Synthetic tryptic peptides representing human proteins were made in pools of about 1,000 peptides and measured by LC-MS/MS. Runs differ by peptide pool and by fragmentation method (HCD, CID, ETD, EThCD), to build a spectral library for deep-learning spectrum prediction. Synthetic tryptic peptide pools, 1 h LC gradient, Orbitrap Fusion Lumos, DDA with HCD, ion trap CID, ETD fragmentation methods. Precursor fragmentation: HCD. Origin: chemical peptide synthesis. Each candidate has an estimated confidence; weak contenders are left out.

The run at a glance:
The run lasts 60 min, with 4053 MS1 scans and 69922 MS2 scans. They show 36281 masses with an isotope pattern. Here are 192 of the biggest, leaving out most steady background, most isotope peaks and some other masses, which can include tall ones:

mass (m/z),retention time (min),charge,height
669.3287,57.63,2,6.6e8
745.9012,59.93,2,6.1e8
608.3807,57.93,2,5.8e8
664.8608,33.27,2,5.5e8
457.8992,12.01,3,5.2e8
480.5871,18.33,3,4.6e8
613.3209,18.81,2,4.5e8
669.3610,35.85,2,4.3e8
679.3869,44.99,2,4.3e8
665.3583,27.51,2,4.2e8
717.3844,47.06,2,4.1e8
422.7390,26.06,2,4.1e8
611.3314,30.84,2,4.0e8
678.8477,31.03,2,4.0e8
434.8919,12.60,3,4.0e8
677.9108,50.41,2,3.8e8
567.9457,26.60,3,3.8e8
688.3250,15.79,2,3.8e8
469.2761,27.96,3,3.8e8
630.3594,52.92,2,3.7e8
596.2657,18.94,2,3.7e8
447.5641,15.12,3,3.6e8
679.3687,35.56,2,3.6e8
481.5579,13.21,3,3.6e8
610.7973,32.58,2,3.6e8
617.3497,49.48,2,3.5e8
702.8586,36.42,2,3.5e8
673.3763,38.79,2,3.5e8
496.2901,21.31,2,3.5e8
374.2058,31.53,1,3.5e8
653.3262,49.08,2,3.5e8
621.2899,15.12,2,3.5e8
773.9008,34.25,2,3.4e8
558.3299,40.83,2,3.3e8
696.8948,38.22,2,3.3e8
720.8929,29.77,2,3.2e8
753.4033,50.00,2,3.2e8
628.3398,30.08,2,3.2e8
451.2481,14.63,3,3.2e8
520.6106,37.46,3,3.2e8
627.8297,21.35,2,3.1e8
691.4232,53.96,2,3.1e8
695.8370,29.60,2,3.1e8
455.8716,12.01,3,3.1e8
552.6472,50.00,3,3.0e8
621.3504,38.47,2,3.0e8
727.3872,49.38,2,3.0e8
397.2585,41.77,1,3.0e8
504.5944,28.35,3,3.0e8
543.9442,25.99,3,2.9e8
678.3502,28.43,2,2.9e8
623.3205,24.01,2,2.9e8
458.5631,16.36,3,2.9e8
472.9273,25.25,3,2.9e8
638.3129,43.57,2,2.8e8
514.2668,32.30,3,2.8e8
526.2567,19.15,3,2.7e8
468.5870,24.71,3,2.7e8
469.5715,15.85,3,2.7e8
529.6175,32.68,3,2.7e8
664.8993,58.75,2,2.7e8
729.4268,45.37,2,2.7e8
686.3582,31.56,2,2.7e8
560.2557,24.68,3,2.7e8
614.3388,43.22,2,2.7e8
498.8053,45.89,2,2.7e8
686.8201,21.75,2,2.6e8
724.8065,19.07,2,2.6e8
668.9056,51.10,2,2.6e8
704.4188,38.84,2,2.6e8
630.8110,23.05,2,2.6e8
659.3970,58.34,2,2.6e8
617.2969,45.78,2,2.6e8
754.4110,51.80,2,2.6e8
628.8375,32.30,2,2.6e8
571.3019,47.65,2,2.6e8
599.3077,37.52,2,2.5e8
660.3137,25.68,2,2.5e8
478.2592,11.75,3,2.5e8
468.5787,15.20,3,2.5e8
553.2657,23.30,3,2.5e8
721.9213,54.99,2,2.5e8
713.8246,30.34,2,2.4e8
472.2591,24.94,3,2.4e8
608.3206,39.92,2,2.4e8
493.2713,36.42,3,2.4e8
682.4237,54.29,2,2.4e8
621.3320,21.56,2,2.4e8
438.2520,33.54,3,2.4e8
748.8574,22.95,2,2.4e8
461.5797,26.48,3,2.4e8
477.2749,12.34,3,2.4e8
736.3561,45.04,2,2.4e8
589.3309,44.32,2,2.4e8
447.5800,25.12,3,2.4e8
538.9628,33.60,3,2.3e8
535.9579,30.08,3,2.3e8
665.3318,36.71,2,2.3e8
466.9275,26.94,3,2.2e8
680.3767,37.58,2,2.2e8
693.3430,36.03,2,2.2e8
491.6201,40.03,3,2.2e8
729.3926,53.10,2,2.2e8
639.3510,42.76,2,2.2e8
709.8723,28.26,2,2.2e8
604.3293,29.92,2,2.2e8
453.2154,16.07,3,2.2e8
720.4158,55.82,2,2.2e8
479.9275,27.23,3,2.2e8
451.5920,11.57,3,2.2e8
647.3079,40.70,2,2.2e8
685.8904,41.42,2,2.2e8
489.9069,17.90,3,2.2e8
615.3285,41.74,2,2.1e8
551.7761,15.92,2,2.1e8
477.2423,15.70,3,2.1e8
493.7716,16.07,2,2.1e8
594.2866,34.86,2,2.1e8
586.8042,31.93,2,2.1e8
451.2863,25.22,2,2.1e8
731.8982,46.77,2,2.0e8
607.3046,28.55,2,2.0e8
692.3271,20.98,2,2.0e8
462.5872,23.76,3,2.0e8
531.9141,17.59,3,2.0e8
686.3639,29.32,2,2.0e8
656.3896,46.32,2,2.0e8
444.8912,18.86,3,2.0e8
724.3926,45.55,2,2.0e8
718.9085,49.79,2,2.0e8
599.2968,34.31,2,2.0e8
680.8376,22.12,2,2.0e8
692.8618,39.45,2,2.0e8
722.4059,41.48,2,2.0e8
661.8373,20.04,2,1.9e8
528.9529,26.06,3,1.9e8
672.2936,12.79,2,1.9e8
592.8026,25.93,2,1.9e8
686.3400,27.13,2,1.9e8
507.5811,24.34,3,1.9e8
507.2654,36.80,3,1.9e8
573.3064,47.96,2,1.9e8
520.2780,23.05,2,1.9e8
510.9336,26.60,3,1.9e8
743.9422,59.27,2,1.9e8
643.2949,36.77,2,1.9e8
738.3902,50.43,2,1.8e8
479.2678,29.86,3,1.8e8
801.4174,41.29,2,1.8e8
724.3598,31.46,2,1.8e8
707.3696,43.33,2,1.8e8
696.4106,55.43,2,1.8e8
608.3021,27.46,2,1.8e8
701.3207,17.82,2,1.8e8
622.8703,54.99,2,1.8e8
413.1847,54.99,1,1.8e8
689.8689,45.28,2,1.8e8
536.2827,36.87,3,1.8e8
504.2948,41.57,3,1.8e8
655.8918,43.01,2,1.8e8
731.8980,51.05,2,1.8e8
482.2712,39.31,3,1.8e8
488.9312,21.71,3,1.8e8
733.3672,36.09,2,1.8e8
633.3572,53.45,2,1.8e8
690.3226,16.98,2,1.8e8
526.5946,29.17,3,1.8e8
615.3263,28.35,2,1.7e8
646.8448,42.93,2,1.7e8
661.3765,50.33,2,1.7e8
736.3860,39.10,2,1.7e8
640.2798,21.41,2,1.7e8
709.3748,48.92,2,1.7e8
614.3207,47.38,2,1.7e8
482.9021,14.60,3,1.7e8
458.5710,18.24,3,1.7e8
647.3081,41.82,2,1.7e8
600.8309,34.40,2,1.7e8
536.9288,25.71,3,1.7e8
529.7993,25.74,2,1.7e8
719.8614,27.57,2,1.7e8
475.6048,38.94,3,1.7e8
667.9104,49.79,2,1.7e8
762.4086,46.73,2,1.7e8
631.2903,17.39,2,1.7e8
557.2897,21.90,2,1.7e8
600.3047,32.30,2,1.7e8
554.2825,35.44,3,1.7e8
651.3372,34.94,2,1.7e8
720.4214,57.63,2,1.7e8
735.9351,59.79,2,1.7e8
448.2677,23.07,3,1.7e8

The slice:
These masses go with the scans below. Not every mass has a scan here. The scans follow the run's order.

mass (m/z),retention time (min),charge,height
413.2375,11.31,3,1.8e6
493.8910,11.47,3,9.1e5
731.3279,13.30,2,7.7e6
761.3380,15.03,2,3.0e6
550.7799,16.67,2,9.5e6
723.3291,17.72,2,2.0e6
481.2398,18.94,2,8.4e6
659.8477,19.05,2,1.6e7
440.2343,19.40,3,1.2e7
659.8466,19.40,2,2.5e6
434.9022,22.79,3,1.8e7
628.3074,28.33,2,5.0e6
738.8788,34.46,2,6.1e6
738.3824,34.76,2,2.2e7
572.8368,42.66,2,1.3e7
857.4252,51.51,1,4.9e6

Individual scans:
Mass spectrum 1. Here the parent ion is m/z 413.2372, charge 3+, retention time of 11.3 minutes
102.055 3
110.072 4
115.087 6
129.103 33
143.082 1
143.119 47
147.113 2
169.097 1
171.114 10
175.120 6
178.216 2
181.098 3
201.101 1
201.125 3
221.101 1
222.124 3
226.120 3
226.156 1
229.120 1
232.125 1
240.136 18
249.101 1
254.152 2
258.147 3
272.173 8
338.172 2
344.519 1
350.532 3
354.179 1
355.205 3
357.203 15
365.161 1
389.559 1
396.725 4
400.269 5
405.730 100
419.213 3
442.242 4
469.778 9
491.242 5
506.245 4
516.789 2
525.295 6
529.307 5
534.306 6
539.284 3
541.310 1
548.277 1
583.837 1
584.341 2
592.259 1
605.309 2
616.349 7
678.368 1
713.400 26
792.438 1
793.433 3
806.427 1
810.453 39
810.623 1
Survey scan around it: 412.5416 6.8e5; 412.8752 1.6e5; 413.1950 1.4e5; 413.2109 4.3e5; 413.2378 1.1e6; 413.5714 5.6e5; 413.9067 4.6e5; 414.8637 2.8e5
Fragment annotation: y_1 (175.120), y_2 (272.173), y_3 (400.269), y_4 (529.307), y_5 (616.349), y_6 (713.400), y_6^2 (357.203), y_7 (810.453), y_7^2 (405.730), y_8^2 (469.778), y_9^2 (534.306), y_10^2 (583.837), y_10^3 (389.559), b_2 (171.114), b_7^2 (355.205), y_7-18 (792.438), y_7-17 (793.433), y_7-18^2 (396.725), b_5-18^2 (254.152), a_2 (143.119), int VE-28 (201.125), int KP (226.156), int VE (229.120), int EK-18 (240.136), int EK (258.147), int PPSEK (539.284), E immonium (102.055), y_10^2+i (584.341)
Top candidate: AVEKPPSEKPR
Chance of being right: 99%

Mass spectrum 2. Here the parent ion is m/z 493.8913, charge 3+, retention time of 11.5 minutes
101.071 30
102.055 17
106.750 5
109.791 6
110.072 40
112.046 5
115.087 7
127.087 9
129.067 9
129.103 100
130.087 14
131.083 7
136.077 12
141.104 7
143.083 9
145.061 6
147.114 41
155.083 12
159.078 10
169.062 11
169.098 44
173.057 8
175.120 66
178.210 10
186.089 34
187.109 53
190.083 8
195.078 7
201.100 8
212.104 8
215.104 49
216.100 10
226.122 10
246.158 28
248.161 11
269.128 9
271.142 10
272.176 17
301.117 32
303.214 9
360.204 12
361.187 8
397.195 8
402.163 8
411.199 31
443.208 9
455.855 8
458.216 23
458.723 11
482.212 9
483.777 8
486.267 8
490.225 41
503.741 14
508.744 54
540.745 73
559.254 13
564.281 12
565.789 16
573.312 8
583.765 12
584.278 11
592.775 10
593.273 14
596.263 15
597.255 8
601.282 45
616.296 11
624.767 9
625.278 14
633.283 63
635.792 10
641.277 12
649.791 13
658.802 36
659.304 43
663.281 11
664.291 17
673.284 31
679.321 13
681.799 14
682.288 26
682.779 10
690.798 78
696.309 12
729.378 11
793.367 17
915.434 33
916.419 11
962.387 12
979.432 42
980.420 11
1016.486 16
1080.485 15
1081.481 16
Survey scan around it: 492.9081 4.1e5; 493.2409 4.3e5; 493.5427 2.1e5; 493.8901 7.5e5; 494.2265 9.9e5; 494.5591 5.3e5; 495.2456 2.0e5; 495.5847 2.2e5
Fragment annotation: y_1 (175.120), y_2 (303.214), y_5 (679.321), y_6 (793.367), y_6^2 (397.195), y_8 (979.432), y_8^2 (490.225), y_9 (1080.485), y_9^2 (540.745), y_11^2 (633.283), y_12^2 (690.798), b_2 (215.104), y_6-64 (729.378), y_8-64 (915.434), y_8-17 (962.387), y_8-64^2 (458.216), y_9-64 (1016.486), y_9-64^2 (508.744), y_10-17^2 (596.263), y_11-64^2 (601.282), y_11-17^2 (624.767), y_12-64^2 (658.802), y_12-18^2 (681.799), y_12-17^2 (682.288), a_2 (187.109), int DGQ (301.117), int DGQT (402.163), Q immonium (101.071), E immonium (102.055), y_8-64^2+i (458.723), y_12-64^2+i (659.304), y_12-17^2+i (682.779), y_8+i (980.420), y_9+i (1081.481)
Top candidate: VDGQTGENDM[+15.9949]NKR
Chance of being right: 99%

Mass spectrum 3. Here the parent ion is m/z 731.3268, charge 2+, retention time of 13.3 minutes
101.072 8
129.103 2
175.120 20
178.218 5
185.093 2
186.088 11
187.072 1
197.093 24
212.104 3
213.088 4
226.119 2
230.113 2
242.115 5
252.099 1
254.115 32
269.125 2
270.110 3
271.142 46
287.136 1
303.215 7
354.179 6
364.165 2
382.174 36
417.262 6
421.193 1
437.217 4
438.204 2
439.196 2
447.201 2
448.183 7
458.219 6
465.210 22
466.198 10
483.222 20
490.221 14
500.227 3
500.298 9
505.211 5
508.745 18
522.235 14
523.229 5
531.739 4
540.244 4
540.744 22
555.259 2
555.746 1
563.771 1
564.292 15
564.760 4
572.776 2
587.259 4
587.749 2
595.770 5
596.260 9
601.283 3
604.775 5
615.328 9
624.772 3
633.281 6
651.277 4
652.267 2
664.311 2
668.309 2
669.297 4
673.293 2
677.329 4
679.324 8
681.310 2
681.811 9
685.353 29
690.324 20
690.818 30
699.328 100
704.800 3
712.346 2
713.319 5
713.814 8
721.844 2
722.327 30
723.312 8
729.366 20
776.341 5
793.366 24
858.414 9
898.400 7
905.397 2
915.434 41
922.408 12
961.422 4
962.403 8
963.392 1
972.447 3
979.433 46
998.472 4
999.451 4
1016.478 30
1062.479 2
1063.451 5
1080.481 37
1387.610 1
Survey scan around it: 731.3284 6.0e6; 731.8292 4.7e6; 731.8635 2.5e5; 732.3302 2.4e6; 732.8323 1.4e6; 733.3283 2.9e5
Against scan 2, the neutral mass is about 18.01 Da lighter. The peaks in common include scan 2's y_2, y_5, y_6, y_8, y_8^2, y_9, y_9^2 and y_11^2. Shifted by that mass: scan 2's b_2 to 197.093.
Fragment annotation: y_1 (175.120), y_2 (303.215), y_3 (417.262), y_4 (564.292), y_5 (679.324), y_6 (793.366), y_7 (922.408), y_8 (979.433), y_8^2 (490.221), y_9 (1080.481), y_9^2 (540.744), y_10^2 (604.775), y_11^2 (633.281), b_2 (197.093), b_3 (254.115), b_4 (382.174), b_5 (483.222), b_6 (540.244), y_4-64 (500.298), y_5-64 (615.328), y_6-64 (729.366), y_6-17 (776.341), y_7-64 (858.414), y_8-64 (915.434), y_8-18 (961.422), y_8-17 (962.403), y_8-64^2 (458.219), y_9-64 (1016.478), y_9-18 (1062.479), y_9-17 (1063.451), y_9-64^2 (508.745), y_9-18^2 (531.739), y_10-64^2 (572.776), y_10-18^2 (595.770), y_10-17^2 (596.260), y_11-64^2 (601.283), y_11-17^2 (624.772), b_4-18 (364.165), b_5-18 (465.210), b_5-17 (466.198), b_6-18 (522.235), b_7-18 (651.277), b_7-17 (652.267), a_3 (226.119), a_4 (354.179), parent-64^2 (699.328), parent-18^2 (722.327), int GQ (186.088), int GE (187.072), int QT-18 (212.104), int QT (230.113), int GQT-18 (269.125), int GQT (287.136), int DM[+15.9949]NK (505.211), Q immonium (101.072), y_8-17+i (963.392)
Top candidate: VD[-18.0106]GQTGENDM[+15.9949]NKR
Chance of being right: 85%
Runners-up: something unlisted (15%)

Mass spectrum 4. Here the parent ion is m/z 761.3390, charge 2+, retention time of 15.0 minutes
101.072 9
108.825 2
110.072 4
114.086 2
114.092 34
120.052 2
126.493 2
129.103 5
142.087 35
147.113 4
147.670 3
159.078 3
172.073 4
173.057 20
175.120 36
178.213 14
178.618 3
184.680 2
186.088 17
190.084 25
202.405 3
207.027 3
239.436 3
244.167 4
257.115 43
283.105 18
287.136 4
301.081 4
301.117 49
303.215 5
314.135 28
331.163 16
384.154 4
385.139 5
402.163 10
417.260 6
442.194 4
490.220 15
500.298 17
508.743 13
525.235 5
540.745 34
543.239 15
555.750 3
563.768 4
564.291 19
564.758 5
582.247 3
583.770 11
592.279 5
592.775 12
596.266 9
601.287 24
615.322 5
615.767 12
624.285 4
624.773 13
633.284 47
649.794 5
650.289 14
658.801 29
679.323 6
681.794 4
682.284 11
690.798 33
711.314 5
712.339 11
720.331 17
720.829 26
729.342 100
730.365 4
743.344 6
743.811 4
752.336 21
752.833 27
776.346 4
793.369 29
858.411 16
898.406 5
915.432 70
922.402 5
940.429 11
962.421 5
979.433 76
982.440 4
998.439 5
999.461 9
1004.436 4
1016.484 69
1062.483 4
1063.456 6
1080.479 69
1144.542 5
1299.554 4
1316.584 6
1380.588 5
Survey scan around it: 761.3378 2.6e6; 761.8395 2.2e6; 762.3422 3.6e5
Relative to scan 2, this peptide measures about 42.01 Da heavier. Shared peaks include that scan's y_5, y_6, y_8, y_8^2, y_9, y_9^2, y_11^2 and y_12^2. Shifted by that mass: scan 2's b_2 to 257.115.
Fragment annotation: y_1 (175.120), y_2 (303.215), y_3 (417.260), y_4 (564.291), y_5 (679.323), y_6 (793.369), y_7 (922.402), y_8 (979.433), y_8^2 (490.220), y_9 (1080.479), y_9^2 (540.745), y_11^2 (633.284), y_12 (1380.588), y_12^2 (690.798), b_1 (142.087), b_2 (257.115), b_3 (314.135), b_4 (442.194), b_5 (543.239), y_4-64 (500.298), y_5-64 (615.322), y_6-17 (776.346), y_7-64 (858.411), y_8-64 (915.432), y_9-64 (1016.484), y_9-17 (1063.456), y_9-64^2 (508.743), y_10-64 (1144.542), y_10-17^2 (596.266), y_11-64^2 (601.287), y_11-18^2 (624.285), y_11-17^2 (624.773), y_12-64 (1316.584), y_12-64^2 (658.801), y_12-18^2 (681.794), y_12-17^2 (682.284), b_5-18 (525.235), a_1 (114.092), parent-64^2 (729.342), parent-18^2 (752.336), parent-17^2 (752.833), int TG (159.078), int DG (173.057), int GQ (186.088), int GQT (287.136), int DGQ (301.117), int DGQT (402.163), Q immonium (101.072)
Top candidate: [+42.0106]-VDGQTGENDM[+15.9949]NKR
Chance of being right: 85%
Runners-up: something unlisted (15%)

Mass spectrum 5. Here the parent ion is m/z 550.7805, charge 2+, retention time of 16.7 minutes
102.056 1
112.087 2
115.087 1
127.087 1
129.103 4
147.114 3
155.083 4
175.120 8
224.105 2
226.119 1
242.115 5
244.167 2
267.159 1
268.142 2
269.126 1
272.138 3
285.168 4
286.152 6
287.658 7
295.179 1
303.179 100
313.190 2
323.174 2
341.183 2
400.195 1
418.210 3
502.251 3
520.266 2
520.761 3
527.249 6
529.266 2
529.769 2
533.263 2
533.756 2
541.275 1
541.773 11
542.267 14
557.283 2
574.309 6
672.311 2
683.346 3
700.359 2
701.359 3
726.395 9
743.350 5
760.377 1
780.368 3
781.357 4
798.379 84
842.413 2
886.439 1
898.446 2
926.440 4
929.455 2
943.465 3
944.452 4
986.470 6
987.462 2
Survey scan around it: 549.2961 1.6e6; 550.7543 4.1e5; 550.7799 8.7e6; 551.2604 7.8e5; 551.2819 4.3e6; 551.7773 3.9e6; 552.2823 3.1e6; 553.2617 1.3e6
Fragment annotation: y_1 (175.120), y_2 (303.179), y_3 (418.210), y_4 (574.309), y_6 (760.377), y_9^2 (502.251), b_2 (155.083), b_3 (242.115), b_4 (341.183), b_6 (527.249), b_7 (683.346), b_8 (798.379), b_9 (926.440), y_2-18 (285.168), y_2-17 (286.152), y_3-18 (400.195), y_4-17 (557.283), y_5-17 (672.311), y_6-17 (743.350), y_7-17 (842.413), y_8-17 (929.455), y_9-17 (986.470), b_3-18 (224.105), b_4-18 (323.174), b_8-18 (780.368), b_8-17 (781.357), a_2 (127.087), a_4 (313.190), a_9 (898.446), parent-18^2 (541.773), parent-17^2 (542.267), int DR (272.138), R-17 immonium (112.087), y_9-17+i (987.462)
Top candidate: PGSVADRDQR
Chance of being right: 99%

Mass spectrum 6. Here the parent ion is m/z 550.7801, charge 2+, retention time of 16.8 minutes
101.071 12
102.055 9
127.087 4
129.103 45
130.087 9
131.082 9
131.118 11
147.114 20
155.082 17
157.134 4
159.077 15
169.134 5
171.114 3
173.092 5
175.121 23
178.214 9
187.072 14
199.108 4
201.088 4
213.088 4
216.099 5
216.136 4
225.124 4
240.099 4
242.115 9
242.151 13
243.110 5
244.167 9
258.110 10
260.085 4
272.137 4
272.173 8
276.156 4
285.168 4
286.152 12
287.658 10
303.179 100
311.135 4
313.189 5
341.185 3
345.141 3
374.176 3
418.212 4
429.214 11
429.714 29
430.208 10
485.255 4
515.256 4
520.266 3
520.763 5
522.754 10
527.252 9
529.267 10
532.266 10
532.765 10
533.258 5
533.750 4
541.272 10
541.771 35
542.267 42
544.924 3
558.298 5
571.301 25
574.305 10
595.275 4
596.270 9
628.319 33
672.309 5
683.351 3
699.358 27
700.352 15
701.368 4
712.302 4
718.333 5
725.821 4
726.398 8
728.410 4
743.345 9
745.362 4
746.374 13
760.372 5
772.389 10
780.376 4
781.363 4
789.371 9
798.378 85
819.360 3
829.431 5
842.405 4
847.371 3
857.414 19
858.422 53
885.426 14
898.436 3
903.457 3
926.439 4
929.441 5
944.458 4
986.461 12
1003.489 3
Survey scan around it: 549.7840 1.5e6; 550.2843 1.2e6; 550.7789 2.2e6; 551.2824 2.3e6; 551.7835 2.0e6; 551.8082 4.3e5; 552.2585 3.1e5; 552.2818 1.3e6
Same precursor as scan 5 and at about the same time. Recurring here: scan 5's b_7, b_8, b_9, y_1, y_2, y_3, y_4 and y_6.
Fragment annotation: y_1 (175.121), y_2 (303.179), y_3 (418.212), y_4 (574.305), y_6 (760.372), y_9 (1003.489), b_2 (155.082), b_3 (242.115), b_4 (341.185), b_6 (527.252), b_7 (683.351), b_8 (798.378), b_9 (926.439), y_2-18 (285.168), y_2-17 (286.152), y_5-17 (672.309), y_6-17 (743.345), y_7-17 (842.405), y_8-17 (929.441), y_9-17 (986.461), b_8-18 (780.376), b_8-17 (781.363), a_2 (127.087), a_4 (313.189), a_9 (898.436), parent-18^2 (541.771), parent-17^2 (542.267), Q immonium (101.071)
Top candidate: PGSVADRDQR
Chance of being right: 99%

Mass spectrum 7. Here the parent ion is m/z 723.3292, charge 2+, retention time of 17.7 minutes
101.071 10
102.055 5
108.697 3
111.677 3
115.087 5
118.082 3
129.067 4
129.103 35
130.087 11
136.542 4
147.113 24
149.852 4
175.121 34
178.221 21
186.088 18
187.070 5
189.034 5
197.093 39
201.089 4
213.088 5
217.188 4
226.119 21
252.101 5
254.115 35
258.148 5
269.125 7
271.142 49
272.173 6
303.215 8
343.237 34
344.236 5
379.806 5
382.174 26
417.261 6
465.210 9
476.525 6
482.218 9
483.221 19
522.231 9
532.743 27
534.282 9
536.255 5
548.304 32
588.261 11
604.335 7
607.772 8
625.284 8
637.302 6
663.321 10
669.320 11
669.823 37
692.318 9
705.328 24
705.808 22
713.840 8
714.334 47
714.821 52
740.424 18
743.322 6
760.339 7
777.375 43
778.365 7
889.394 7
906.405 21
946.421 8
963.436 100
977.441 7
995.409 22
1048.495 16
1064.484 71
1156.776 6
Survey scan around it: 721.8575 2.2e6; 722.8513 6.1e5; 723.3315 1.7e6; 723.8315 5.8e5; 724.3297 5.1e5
Relative to scan 3, this peptide measures about 16.00 Da lighter. The peaks in common include scan 3's b_2, b_3, b_4, b_5, y_1, y_2 and y_3. Moved by the same mass: scan 3's y_4 to 548.304, y_5 to 663.321, y_6 to 777.375, y_7 to 906.405, y_8 to 963.436.
Fragment annotation: y_1 (175.121), y_2 (303.215), y_3 (417.261), y_4 (548.304), y_5 (663.321), y_6 (777.375), y_7 (906.405), y_8 (963.436), y_8^2 (482.218), y_9 (1064.484), y_9^2 (532.743), y_11^2 (625.284), b_2 (197.093), b_3 (254.115), b_4 (382.174), b_5 (483.221), y_6-17 (760.339), y_7-17 (889.394), y_8-17 (946.421), y_10-17^2 (588.261), b_5-18 (465.210), b_6-18 (522.231), a_3 (226.119), parent-18^2 (714.334), parent-17^2 (714.821), int GQ (186.088), int GE (187.070), Q immonium (101.071), E immonium (102.055), y_6+i (778.365)
Top candidate: VD[-18.0106]GQTGENDMNKR
Chance of being right: 90%

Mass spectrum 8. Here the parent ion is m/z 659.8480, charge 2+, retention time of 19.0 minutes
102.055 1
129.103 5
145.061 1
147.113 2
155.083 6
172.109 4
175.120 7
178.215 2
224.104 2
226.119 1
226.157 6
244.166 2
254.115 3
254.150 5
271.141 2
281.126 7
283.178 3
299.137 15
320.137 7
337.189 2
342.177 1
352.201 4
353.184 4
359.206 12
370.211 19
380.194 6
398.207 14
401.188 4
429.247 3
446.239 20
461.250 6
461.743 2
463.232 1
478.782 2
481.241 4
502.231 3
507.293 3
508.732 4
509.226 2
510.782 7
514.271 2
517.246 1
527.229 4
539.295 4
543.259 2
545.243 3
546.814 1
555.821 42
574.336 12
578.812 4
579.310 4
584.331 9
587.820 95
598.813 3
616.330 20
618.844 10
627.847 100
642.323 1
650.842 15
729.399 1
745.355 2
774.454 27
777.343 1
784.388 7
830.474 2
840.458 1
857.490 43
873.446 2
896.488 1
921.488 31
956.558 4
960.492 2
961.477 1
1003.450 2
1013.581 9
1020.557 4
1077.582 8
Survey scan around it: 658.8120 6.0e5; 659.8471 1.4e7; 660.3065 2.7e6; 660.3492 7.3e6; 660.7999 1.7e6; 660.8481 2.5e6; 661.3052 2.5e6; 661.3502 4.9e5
Fragment annotation: y_1 (175.120), y_3 (359.206), y_4 (446.239), y_5 (574.336), y_7 (774.454), y_8 (921.488), y_8^2 (461.250), y_9 (1020.557), y_9^2 (510.782), y_10 (1077.582), y_10^2 (539.295), y_11^2 (587.820), y_12^2 (616.330), b_2 (145.061), b_4 (299.137), b_5 (398.207), b_6 (545.243), b_8 (745.355), b_9 (873.446), b_10 (960.492), y_3-17 (342.177), y_8-64 (857.490), y_8-64^2 (429.247), y_9-64 (956.558), y_9-64^2 (478.782), y_10-64 (1013.581), y_10-64^2 (507.293), y_11-64^2 (555.821), y_11-18^2 (578.812), y_11-17^2 (579.310), y_12-64^2 (584.331), b_3-18 (224.104), b_4-18 (281.126), b_5-18 (380.194), b_6-64 (481.241), b_6-18 (527.229), b_10-64 (896.488), a_4 (271.141), a_5 (370.211), a_6 (517.246), parent-64^2 (627.847), parent-18^2 (650.842), int GP (155.083), int PGV (254.150), int PGVM[+15.9949] (401.188), int PGVM[+15.9949]L (514.271)
Top candidate: SGPGVM[+15.9949]LSKSPSR
Chance of being right: 99%

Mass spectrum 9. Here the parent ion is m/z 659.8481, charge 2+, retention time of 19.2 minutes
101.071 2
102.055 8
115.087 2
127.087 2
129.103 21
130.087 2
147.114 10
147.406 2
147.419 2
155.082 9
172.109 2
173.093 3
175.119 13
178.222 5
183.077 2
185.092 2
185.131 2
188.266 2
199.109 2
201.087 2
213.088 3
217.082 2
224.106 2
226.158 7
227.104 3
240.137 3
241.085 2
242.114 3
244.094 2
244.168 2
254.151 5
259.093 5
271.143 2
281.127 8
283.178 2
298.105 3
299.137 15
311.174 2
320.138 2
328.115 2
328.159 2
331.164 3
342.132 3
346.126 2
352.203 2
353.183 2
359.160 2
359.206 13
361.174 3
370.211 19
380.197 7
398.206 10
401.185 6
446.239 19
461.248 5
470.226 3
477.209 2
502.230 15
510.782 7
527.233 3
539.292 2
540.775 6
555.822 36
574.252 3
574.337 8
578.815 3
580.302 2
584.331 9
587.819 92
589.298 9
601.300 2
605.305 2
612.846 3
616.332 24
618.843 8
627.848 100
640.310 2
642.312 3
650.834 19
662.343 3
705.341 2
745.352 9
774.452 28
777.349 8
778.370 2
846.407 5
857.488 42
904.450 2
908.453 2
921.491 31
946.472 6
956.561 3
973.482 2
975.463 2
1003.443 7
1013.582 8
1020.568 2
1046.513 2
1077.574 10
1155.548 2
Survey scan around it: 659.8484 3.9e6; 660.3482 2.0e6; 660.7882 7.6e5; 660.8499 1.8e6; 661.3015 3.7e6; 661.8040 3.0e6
The same precursor as scan 8 and at about the same time. Shared peaks include scan 8's y_8, y_8^2, y_9, y_9^2, y_10, y_10^2, y_11^2 and y_12^2.
Fragment annotation: y_1 (175.119), y_3 (359.206), y_4 (446.239), y_5 (574.337), y_7 (774.452), y_8 (921.491), y_8^2 (461.248), y_9 (1020.568), y_9^2 (510.782), y_10 (1077.574), y_10^2 (539.292), y_11^2 (587.819), y_12^2 (616.332), b_3 (242.114), b_4 (299.137), b_5 (398.206), b_8 (745.352), y_8-64 (857.488), y_8-17 (904.450), y_9-64 (956.561), y_10-64 (1013.582), y_11-64^2 (555.822), y_11-18^2 (578.815), y_12-64^2 (584.331), b_3-18 (224.106), b_4-18 (281.127), b_5-18 (380.197), b_6-18 (527.233), b_7-18 (640.310), a_4 (271.143), a_5 (370.211), parent-64^2 (627.848), parent-18^2 (650.834), int GP-28 (127.087), int GP (155.082), int SP (185.092), int PGV (254.151), int GPGV (311.174), int PGVM[+15.9949] (401.185), int PGVM[+15.9949]LS (601.300)
Top candidate: SGPGVM[+15.9949]LSKSPSR
Chance of being right: 99%

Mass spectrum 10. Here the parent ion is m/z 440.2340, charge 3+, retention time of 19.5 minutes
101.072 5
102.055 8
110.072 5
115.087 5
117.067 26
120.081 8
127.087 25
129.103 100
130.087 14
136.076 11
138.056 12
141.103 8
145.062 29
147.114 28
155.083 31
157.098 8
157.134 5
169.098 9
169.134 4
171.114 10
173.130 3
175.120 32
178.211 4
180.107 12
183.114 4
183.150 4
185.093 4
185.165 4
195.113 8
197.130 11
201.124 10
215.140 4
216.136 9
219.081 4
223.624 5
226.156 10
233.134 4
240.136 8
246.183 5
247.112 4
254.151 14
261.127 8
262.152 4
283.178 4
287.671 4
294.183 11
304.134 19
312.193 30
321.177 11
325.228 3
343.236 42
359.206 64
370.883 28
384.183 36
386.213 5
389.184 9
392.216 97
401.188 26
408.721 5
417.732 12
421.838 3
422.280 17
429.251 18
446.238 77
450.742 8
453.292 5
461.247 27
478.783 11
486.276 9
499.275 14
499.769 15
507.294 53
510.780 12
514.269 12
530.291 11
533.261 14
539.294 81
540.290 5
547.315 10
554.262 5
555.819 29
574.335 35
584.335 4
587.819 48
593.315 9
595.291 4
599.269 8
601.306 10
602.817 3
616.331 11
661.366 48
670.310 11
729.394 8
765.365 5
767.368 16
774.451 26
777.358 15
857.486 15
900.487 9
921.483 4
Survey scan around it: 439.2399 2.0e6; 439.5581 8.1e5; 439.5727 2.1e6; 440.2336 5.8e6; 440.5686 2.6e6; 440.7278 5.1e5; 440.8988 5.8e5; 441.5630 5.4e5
The same neutral mass as scan 8, in a different charge state and at about the same time. Recurring here: that scan's y_5, y_7, y_8, y_8^2, y_9^2, y_10^2, y_11^2 and y_12^2.
Fragment annotation: y_1 (175.120), y_2 (262.152), y_3 (359.206), y_3^2 (180.107), y_4 (446.238), y_4^2 (223.624), y_5 (574.335), y_5^2 (287.671), y_6 (661.366), y_7 (774.451), y_8 (921.483), y_8^2 (461.247), y_9^2 (510.780), y_10^2 (539.294), y_11^2 (587.819), y_11^3 (392.216), y_12^2 (616.331), b_2 (145.062), y_8-64 (857.486), y_8-64^2 (429.251), y_9-64^2 (478.783), y_10-64^2 (507.294), y_10-18^2 (530.291), y_11-64^2 (555.819), y_12-64^2 (584.335), a_2 (117.067), int PGV (254.151), int GVM[+15.9949] (304.134), int PGVM[+15.9949] (401.188), int PGVM[+15.9949]L (514.269), int PGVM[+15.9949]LS (601.306)
Top candidate: SGPGVM[+15.9949]LSKSPSR
Chance of being right: 99%

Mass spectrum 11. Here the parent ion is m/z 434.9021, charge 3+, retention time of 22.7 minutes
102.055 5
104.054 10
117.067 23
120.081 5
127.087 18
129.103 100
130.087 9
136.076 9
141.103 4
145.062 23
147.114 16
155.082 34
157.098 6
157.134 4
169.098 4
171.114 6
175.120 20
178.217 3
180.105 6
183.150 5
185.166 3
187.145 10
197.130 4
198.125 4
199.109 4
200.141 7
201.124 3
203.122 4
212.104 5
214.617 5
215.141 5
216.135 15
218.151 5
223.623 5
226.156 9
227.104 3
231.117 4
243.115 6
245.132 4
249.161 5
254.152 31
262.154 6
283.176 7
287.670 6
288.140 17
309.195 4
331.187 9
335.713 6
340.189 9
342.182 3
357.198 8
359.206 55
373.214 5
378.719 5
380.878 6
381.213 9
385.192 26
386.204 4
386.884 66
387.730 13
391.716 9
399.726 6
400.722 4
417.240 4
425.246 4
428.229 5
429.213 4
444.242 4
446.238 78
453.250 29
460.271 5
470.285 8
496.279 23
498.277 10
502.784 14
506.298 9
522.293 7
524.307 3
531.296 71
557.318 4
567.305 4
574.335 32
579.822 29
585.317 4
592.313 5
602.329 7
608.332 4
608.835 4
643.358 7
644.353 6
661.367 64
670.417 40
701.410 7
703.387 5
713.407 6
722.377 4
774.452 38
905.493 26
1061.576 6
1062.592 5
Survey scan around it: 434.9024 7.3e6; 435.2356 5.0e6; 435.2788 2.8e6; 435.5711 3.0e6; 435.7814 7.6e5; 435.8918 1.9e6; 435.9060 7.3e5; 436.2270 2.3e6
Relative to scan 10, this peptide measures about 16.00 Da lighter. The peaks in common include scan 10's y_3, y_3^2, y_4, y_4^2, y_5, y_5^2, y_6 and y_7. Shifted by that mass, divided by the ion's charge: scan 10's y_8 to 905.493, y_8^2 to 453.250, y_9^2 to 502.784, y_10^2 to 531.296, y_11^2 to 579.822.
Fragment annotation: y_1 (175.120), y_2 (262.154), y_3 (359.206), y_3^2 (180.105), y_4 (446.238), y_4^2 (223.623), y_5 (574.335), y_5^2 (287.670), y_6 (661.367), y_6^2 (331.187), y_7 (774.452), y_7^2 (387.730), y_8 (905.493), y_8^2 (453.250), y_9^2 (502.784), y_10 (1061.576), y_10^2 (531.296), y_11^2 (579.822), y_11^3 (386.884), y_12^2 (608.332), b_2 (145.062), y_3-17 (342.182), y_4-18 (428.229), y_4-18^2 (214.617), y_6-18 (643.358), y_8-18^2 (444.242), y_10-18^2 (522.293), a_2 (117.067), int GP-28 (127.087), int GV-28 (129.103), int GP (155.082), int GV (157.098), int SK-18 (198.125), int LS (201.124), int VM-28 (203.122), int GPG (212.104), int SK (216.135), int VM (231.117), int ML (245.132), int PGV (254.152), int GVM (288.140), int PGVM (385.192), int PGVML (498.277), int PGVMLS (585.317), M immonium (104.054), y_12^2+i (608.835), y_6-18+i (644.353), y_10+i (1062.592)
Top candidate: SGPGVMLSKSPSR
Chance of being right: 99%

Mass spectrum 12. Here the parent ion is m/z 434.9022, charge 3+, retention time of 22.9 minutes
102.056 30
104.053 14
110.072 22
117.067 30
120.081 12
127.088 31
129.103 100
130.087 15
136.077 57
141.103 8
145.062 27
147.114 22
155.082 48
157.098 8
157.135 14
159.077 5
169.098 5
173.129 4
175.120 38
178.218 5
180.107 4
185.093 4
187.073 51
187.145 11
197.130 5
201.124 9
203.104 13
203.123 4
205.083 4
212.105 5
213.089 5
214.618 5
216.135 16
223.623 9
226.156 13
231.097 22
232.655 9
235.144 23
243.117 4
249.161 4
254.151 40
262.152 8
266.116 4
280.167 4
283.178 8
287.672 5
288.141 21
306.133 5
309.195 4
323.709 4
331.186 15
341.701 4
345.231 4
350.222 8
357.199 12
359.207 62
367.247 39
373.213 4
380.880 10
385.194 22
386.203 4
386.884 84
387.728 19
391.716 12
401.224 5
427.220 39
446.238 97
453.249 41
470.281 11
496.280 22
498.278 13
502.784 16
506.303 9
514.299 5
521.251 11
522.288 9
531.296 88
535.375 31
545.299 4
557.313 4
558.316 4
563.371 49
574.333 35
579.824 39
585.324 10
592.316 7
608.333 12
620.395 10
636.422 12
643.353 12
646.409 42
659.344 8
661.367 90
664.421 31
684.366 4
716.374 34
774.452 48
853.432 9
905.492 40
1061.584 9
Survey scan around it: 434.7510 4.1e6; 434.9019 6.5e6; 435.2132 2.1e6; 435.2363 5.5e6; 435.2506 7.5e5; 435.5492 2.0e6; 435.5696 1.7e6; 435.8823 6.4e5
Same precursor as scan 11 and at about the same time. Shared peaks include that scan's y_8, y_8^2, y_9^2, y_10, y_10^2, y_11^2, y_11^3 and y_12^2.
Fragment annotation: y_1 (175.120), y_2 (262.152), y_3 (359.207), y_3^2 (180.107), y_4 (446.238), y_4^2 (223.623), y_5 (574.333), y_5^2 (287.672), y_6 (661.367), y_6^2 (331.186), y_7 (774.452), y_7^2 (387.728), y_8 (905.492), y_8^2 (453.249), y_9^2 (502.784), y_10 (1061.584), y_10^2 (531.296), y_11^2 (579.824), y_11^3 (386.884), y_12^2 (608.333), b_2 (145.062), y_4-18^2 (214.618), y_5-17 (557.313), y_6-18 (643.353), y_10-18^2 (522.288), a_2 (117.067), int GPG (212.105), int PGV (254.151), int GVM (288.141), int PGVM (385.194), int GVML (401.224), int PGVML (498.278), M immonium (104.053), int PGVM+i (386.203)
Top candidate: SGPGVMLSKSPSR
Chance of being right: 99%

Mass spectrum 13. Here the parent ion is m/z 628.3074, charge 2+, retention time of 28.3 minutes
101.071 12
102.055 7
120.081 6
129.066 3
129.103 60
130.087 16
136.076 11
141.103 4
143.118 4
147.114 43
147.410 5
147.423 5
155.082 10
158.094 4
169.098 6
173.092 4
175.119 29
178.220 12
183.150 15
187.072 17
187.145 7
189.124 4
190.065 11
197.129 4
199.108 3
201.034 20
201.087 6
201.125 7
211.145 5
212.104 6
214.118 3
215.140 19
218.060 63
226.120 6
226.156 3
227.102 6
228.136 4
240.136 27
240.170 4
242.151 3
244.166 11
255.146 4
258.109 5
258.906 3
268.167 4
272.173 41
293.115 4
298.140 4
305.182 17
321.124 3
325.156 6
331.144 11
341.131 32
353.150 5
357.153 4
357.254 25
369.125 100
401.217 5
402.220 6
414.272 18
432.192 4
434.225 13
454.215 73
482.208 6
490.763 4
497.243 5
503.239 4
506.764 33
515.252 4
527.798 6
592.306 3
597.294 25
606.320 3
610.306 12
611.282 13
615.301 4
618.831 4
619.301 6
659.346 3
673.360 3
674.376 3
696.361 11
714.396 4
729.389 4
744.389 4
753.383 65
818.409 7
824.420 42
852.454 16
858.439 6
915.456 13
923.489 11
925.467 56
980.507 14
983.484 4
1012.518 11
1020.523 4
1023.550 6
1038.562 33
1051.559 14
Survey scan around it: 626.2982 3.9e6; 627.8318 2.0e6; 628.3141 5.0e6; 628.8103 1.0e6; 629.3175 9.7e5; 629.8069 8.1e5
Fragment annotation: y_1 (147.114), y_3 (305.182), y_4 (434.225), y_5 (597.294), y_6 (696.361), y_7 (753.383), y_8 (824.420), y_9 (925.467), y_10 (1038.562), b_2 (218.060), b_3 (331.144), b_4 (432.192), b_5 (503.239), y_1-18 (129.103), y_1-17 (130.087), y_2-17 (201.125), y_10-18 (1020.523), a_2 (190.065), parent-18^2 (619.301), int AGV (228.136), E immonium (102.055), Y immonium (136.076)
Top candidate: GC[+57.0215]LTAGVYESAK
Chance of being right: 99%

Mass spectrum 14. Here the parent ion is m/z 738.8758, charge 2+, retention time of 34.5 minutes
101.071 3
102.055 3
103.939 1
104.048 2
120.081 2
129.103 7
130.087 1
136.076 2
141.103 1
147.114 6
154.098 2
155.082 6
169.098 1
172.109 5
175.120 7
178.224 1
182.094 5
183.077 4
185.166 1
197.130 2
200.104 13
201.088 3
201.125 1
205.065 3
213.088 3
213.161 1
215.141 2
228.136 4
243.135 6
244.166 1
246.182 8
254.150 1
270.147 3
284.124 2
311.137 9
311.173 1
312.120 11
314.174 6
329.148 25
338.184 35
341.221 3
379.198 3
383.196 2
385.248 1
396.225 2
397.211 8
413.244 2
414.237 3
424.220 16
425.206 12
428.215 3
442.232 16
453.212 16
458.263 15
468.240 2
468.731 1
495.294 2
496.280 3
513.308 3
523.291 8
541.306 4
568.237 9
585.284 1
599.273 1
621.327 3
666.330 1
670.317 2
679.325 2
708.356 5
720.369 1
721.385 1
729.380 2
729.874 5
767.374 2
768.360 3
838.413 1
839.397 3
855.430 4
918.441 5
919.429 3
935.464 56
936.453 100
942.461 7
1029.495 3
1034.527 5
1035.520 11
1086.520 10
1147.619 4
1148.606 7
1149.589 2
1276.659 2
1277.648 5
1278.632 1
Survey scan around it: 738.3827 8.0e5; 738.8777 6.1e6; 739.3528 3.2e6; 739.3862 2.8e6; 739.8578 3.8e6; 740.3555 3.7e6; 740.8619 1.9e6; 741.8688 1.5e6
Fragment annotation: y_1 (175.120), y_2 (338.184), y_3 (453.212), y_4 (568.237), y_6 (768.360), y_7 (839.397), y_8 (936.453), y_8^2 (468.731), y_9 (1035.520), y_10 (1148.606), y_11 (1277.648), b_2 (200.104), b_3 (329.148), b_4 (442.232), b_5 (541.306), y_8-18 (918.441), y_8-17 (919.429), y_12-17^2 (666.330), b_2-18 (182.094), b_2-17 (183.077), b_3-18 (311.137), b_3-17 (312.120), b_4-18 (424.220), b_4-17 (425.206), b_5-18 (523.291), b_6-17 (621.327), a_1 (101.071), a_2 (172.109), a_4 (414.237), a_5 (513.308), parent-18^2 (729.874), int PA-28 (141.103), int PA (169.098), int LV-28 (185.166), int VP (197.130), int AE (201.088), int TV (201.125), int LV (213.161), int EL-28 (215.141), int EL (243.135), int PAT (270.147), int AEL (314.174), int AELV (413.244), int PATVN[+0.9840]D (599.273), E immonium (102.055), Y immonium (136.076), y_11+i (1278.632)
Top candidate: QAELVPATVN[+0.9840]DYR
Chance of being right: 98%

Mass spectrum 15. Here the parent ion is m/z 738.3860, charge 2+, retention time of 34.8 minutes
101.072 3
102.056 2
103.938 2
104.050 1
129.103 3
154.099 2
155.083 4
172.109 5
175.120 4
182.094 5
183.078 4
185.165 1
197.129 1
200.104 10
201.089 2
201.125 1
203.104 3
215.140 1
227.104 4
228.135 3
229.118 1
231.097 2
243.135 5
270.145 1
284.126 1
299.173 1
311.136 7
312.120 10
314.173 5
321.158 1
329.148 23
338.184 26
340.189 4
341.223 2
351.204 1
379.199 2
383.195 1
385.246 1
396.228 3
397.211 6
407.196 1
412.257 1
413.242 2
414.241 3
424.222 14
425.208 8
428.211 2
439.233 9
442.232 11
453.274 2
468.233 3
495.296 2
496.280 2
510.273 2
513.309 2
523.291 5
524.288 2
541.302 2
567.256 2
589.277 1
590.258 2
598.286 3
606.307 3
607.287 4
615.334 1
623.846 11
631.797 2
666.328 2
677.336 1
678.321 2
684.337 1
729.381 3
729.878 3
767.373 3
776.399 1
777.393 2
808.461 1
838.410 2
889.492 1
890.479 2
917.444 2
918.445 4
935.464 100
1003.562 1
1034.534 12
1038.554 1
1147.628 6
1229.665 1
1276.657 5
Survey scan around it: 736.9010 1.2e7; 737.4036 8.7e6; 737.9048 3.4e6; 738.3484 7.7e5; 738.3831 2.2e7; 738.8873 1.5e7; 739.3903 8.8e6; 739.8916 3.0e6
Relative to scan 14, the neutral mass is about 0.98 Da lighter. Shared peaks include scan 14's b_2, b_3, b_4, b_5, y_1 and y_2. Shifted by that mass, divided by the ion's charge: scan 14's y_4 to 567.256, y_6 to 767.373, y_7 to 838.410, y_8 to 935.464, y_8^2 to 468.233.
Fragment annotation: y_1 (175.120), y_2 (338.184), y_4 (567.256), y_5 (666.328), y_6 (767.373), y_7 (838.410), y_8 (935.464), y_8^2 (468.233), y_9 (1034.534), y_10 (1147.628), y_11 (1276.657), b_2 (200.104), b_3 (329.148), b_4 (442.232), b_5 (541.302), y_2-17 (321.158), y_8-17 (918.445), b_2-18 (182.094), b_2-17 (183.078), b_3-18 (311.136), b_3-17 (312.120), b_4-18 (424.222), b_4-17 (425.208), b_5-18 (523.291), a_1 (101.072), a_2 (172.109), a_4 (414.241), a_5 (513.309), parent-18^2 (729.381), int VP (197.129), int AE (201.089), int TV (201.125), int EL-28 (215.140), int EL (243.135), int PAT (270.145), int AEL (314.173), int AELV (413.242), int PATVND (598.286), E immonium (102.056), b_5-18+i (524.288), parent-18^2+i (729.878)
Top candidate: QAELVPATVNDYR
Chance of being right: 99%

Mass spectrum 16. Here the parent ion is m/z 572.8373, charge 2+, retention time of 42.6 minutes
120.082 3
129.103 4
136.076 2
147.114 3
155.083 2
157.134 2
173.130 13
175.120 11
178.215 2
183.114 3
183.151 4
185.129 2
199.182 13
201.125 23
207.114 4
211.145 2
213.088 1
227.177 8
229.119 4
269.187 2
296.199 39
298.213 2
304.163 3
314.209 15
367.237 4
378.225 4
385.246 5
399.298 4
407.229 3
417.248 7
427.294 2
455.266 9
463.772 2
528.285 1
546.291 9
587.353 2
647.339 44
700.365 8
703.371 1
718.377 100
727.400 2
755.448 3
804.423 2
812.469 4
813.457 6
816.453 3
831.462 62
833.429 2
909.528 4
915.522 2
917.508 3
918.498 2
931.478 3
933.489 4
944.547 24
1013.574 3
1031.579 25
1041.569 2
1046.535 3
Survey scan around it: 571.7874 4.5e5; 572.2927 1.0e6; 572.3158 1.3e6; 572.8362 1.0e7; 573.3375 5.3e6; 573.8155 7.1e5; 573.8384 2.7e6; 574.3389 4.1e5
Fragment annotation: y_1 (175.120), y_2 (304.163), y_3 (417.248), y_4 (546.291), y_5 (647.339), y_6 (718.377), y_7 (831.462), y_8 (944.547), y_9 (1031.579), b_2 (201.125), b_3 (314.209), b_4 (427.294), y_4-18 (528.285), y_6-18 (700.365), y_7-18 (813.457), y_7-18^2 (407.229), y_8-18^2 (463.772), y_9-18 (1013.574), b_2-18 (183.114), b_3-18 (296.199), a_2 (173.130), a_4 (399.298), int LA-28 (157.134), int LA (185.129), int LL-28 (199.182), int LL (227.177), int LLA (298.213), int SLLA (385.246)
Top candidate: LSLLATEIER
Chance of being right: 99%

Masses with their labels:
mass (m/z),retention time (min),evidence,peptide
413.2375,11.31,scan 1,AVEKPPSEKPR
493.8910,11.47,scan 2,VDGQTGENDM[+15.9949]NKR
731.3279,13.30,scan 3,VD[-18.0106]GQTGENDM[+15.9949]NKR
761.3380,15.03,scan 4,[+42.0106]-VDGQTGENDM[+15.9949]NKR
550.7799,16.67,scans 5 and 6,PGSVADRDQR
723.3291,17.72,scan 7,VD[-18.0106]GQTGENDMNKR
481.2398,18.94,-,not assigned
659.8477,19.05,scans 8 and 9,SGPGVM[+15.9949]LSKSPSR
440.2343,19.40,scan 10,SGPGVM[+15.9949]LSKSPSR
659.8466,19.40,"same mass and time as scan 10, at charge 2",SGPGVM[+15.9949]LSKSPSR
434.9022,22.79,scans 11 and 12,SGPGVMLSKSPSR
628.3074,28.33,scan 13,GC[+57.0215]LTAGVYESAK
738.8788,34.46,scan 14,QAELVPATVN[+0.9840]DYR
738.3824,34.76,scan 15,QAELVPATVNDYR
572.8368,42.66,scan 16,LSLLATEIER
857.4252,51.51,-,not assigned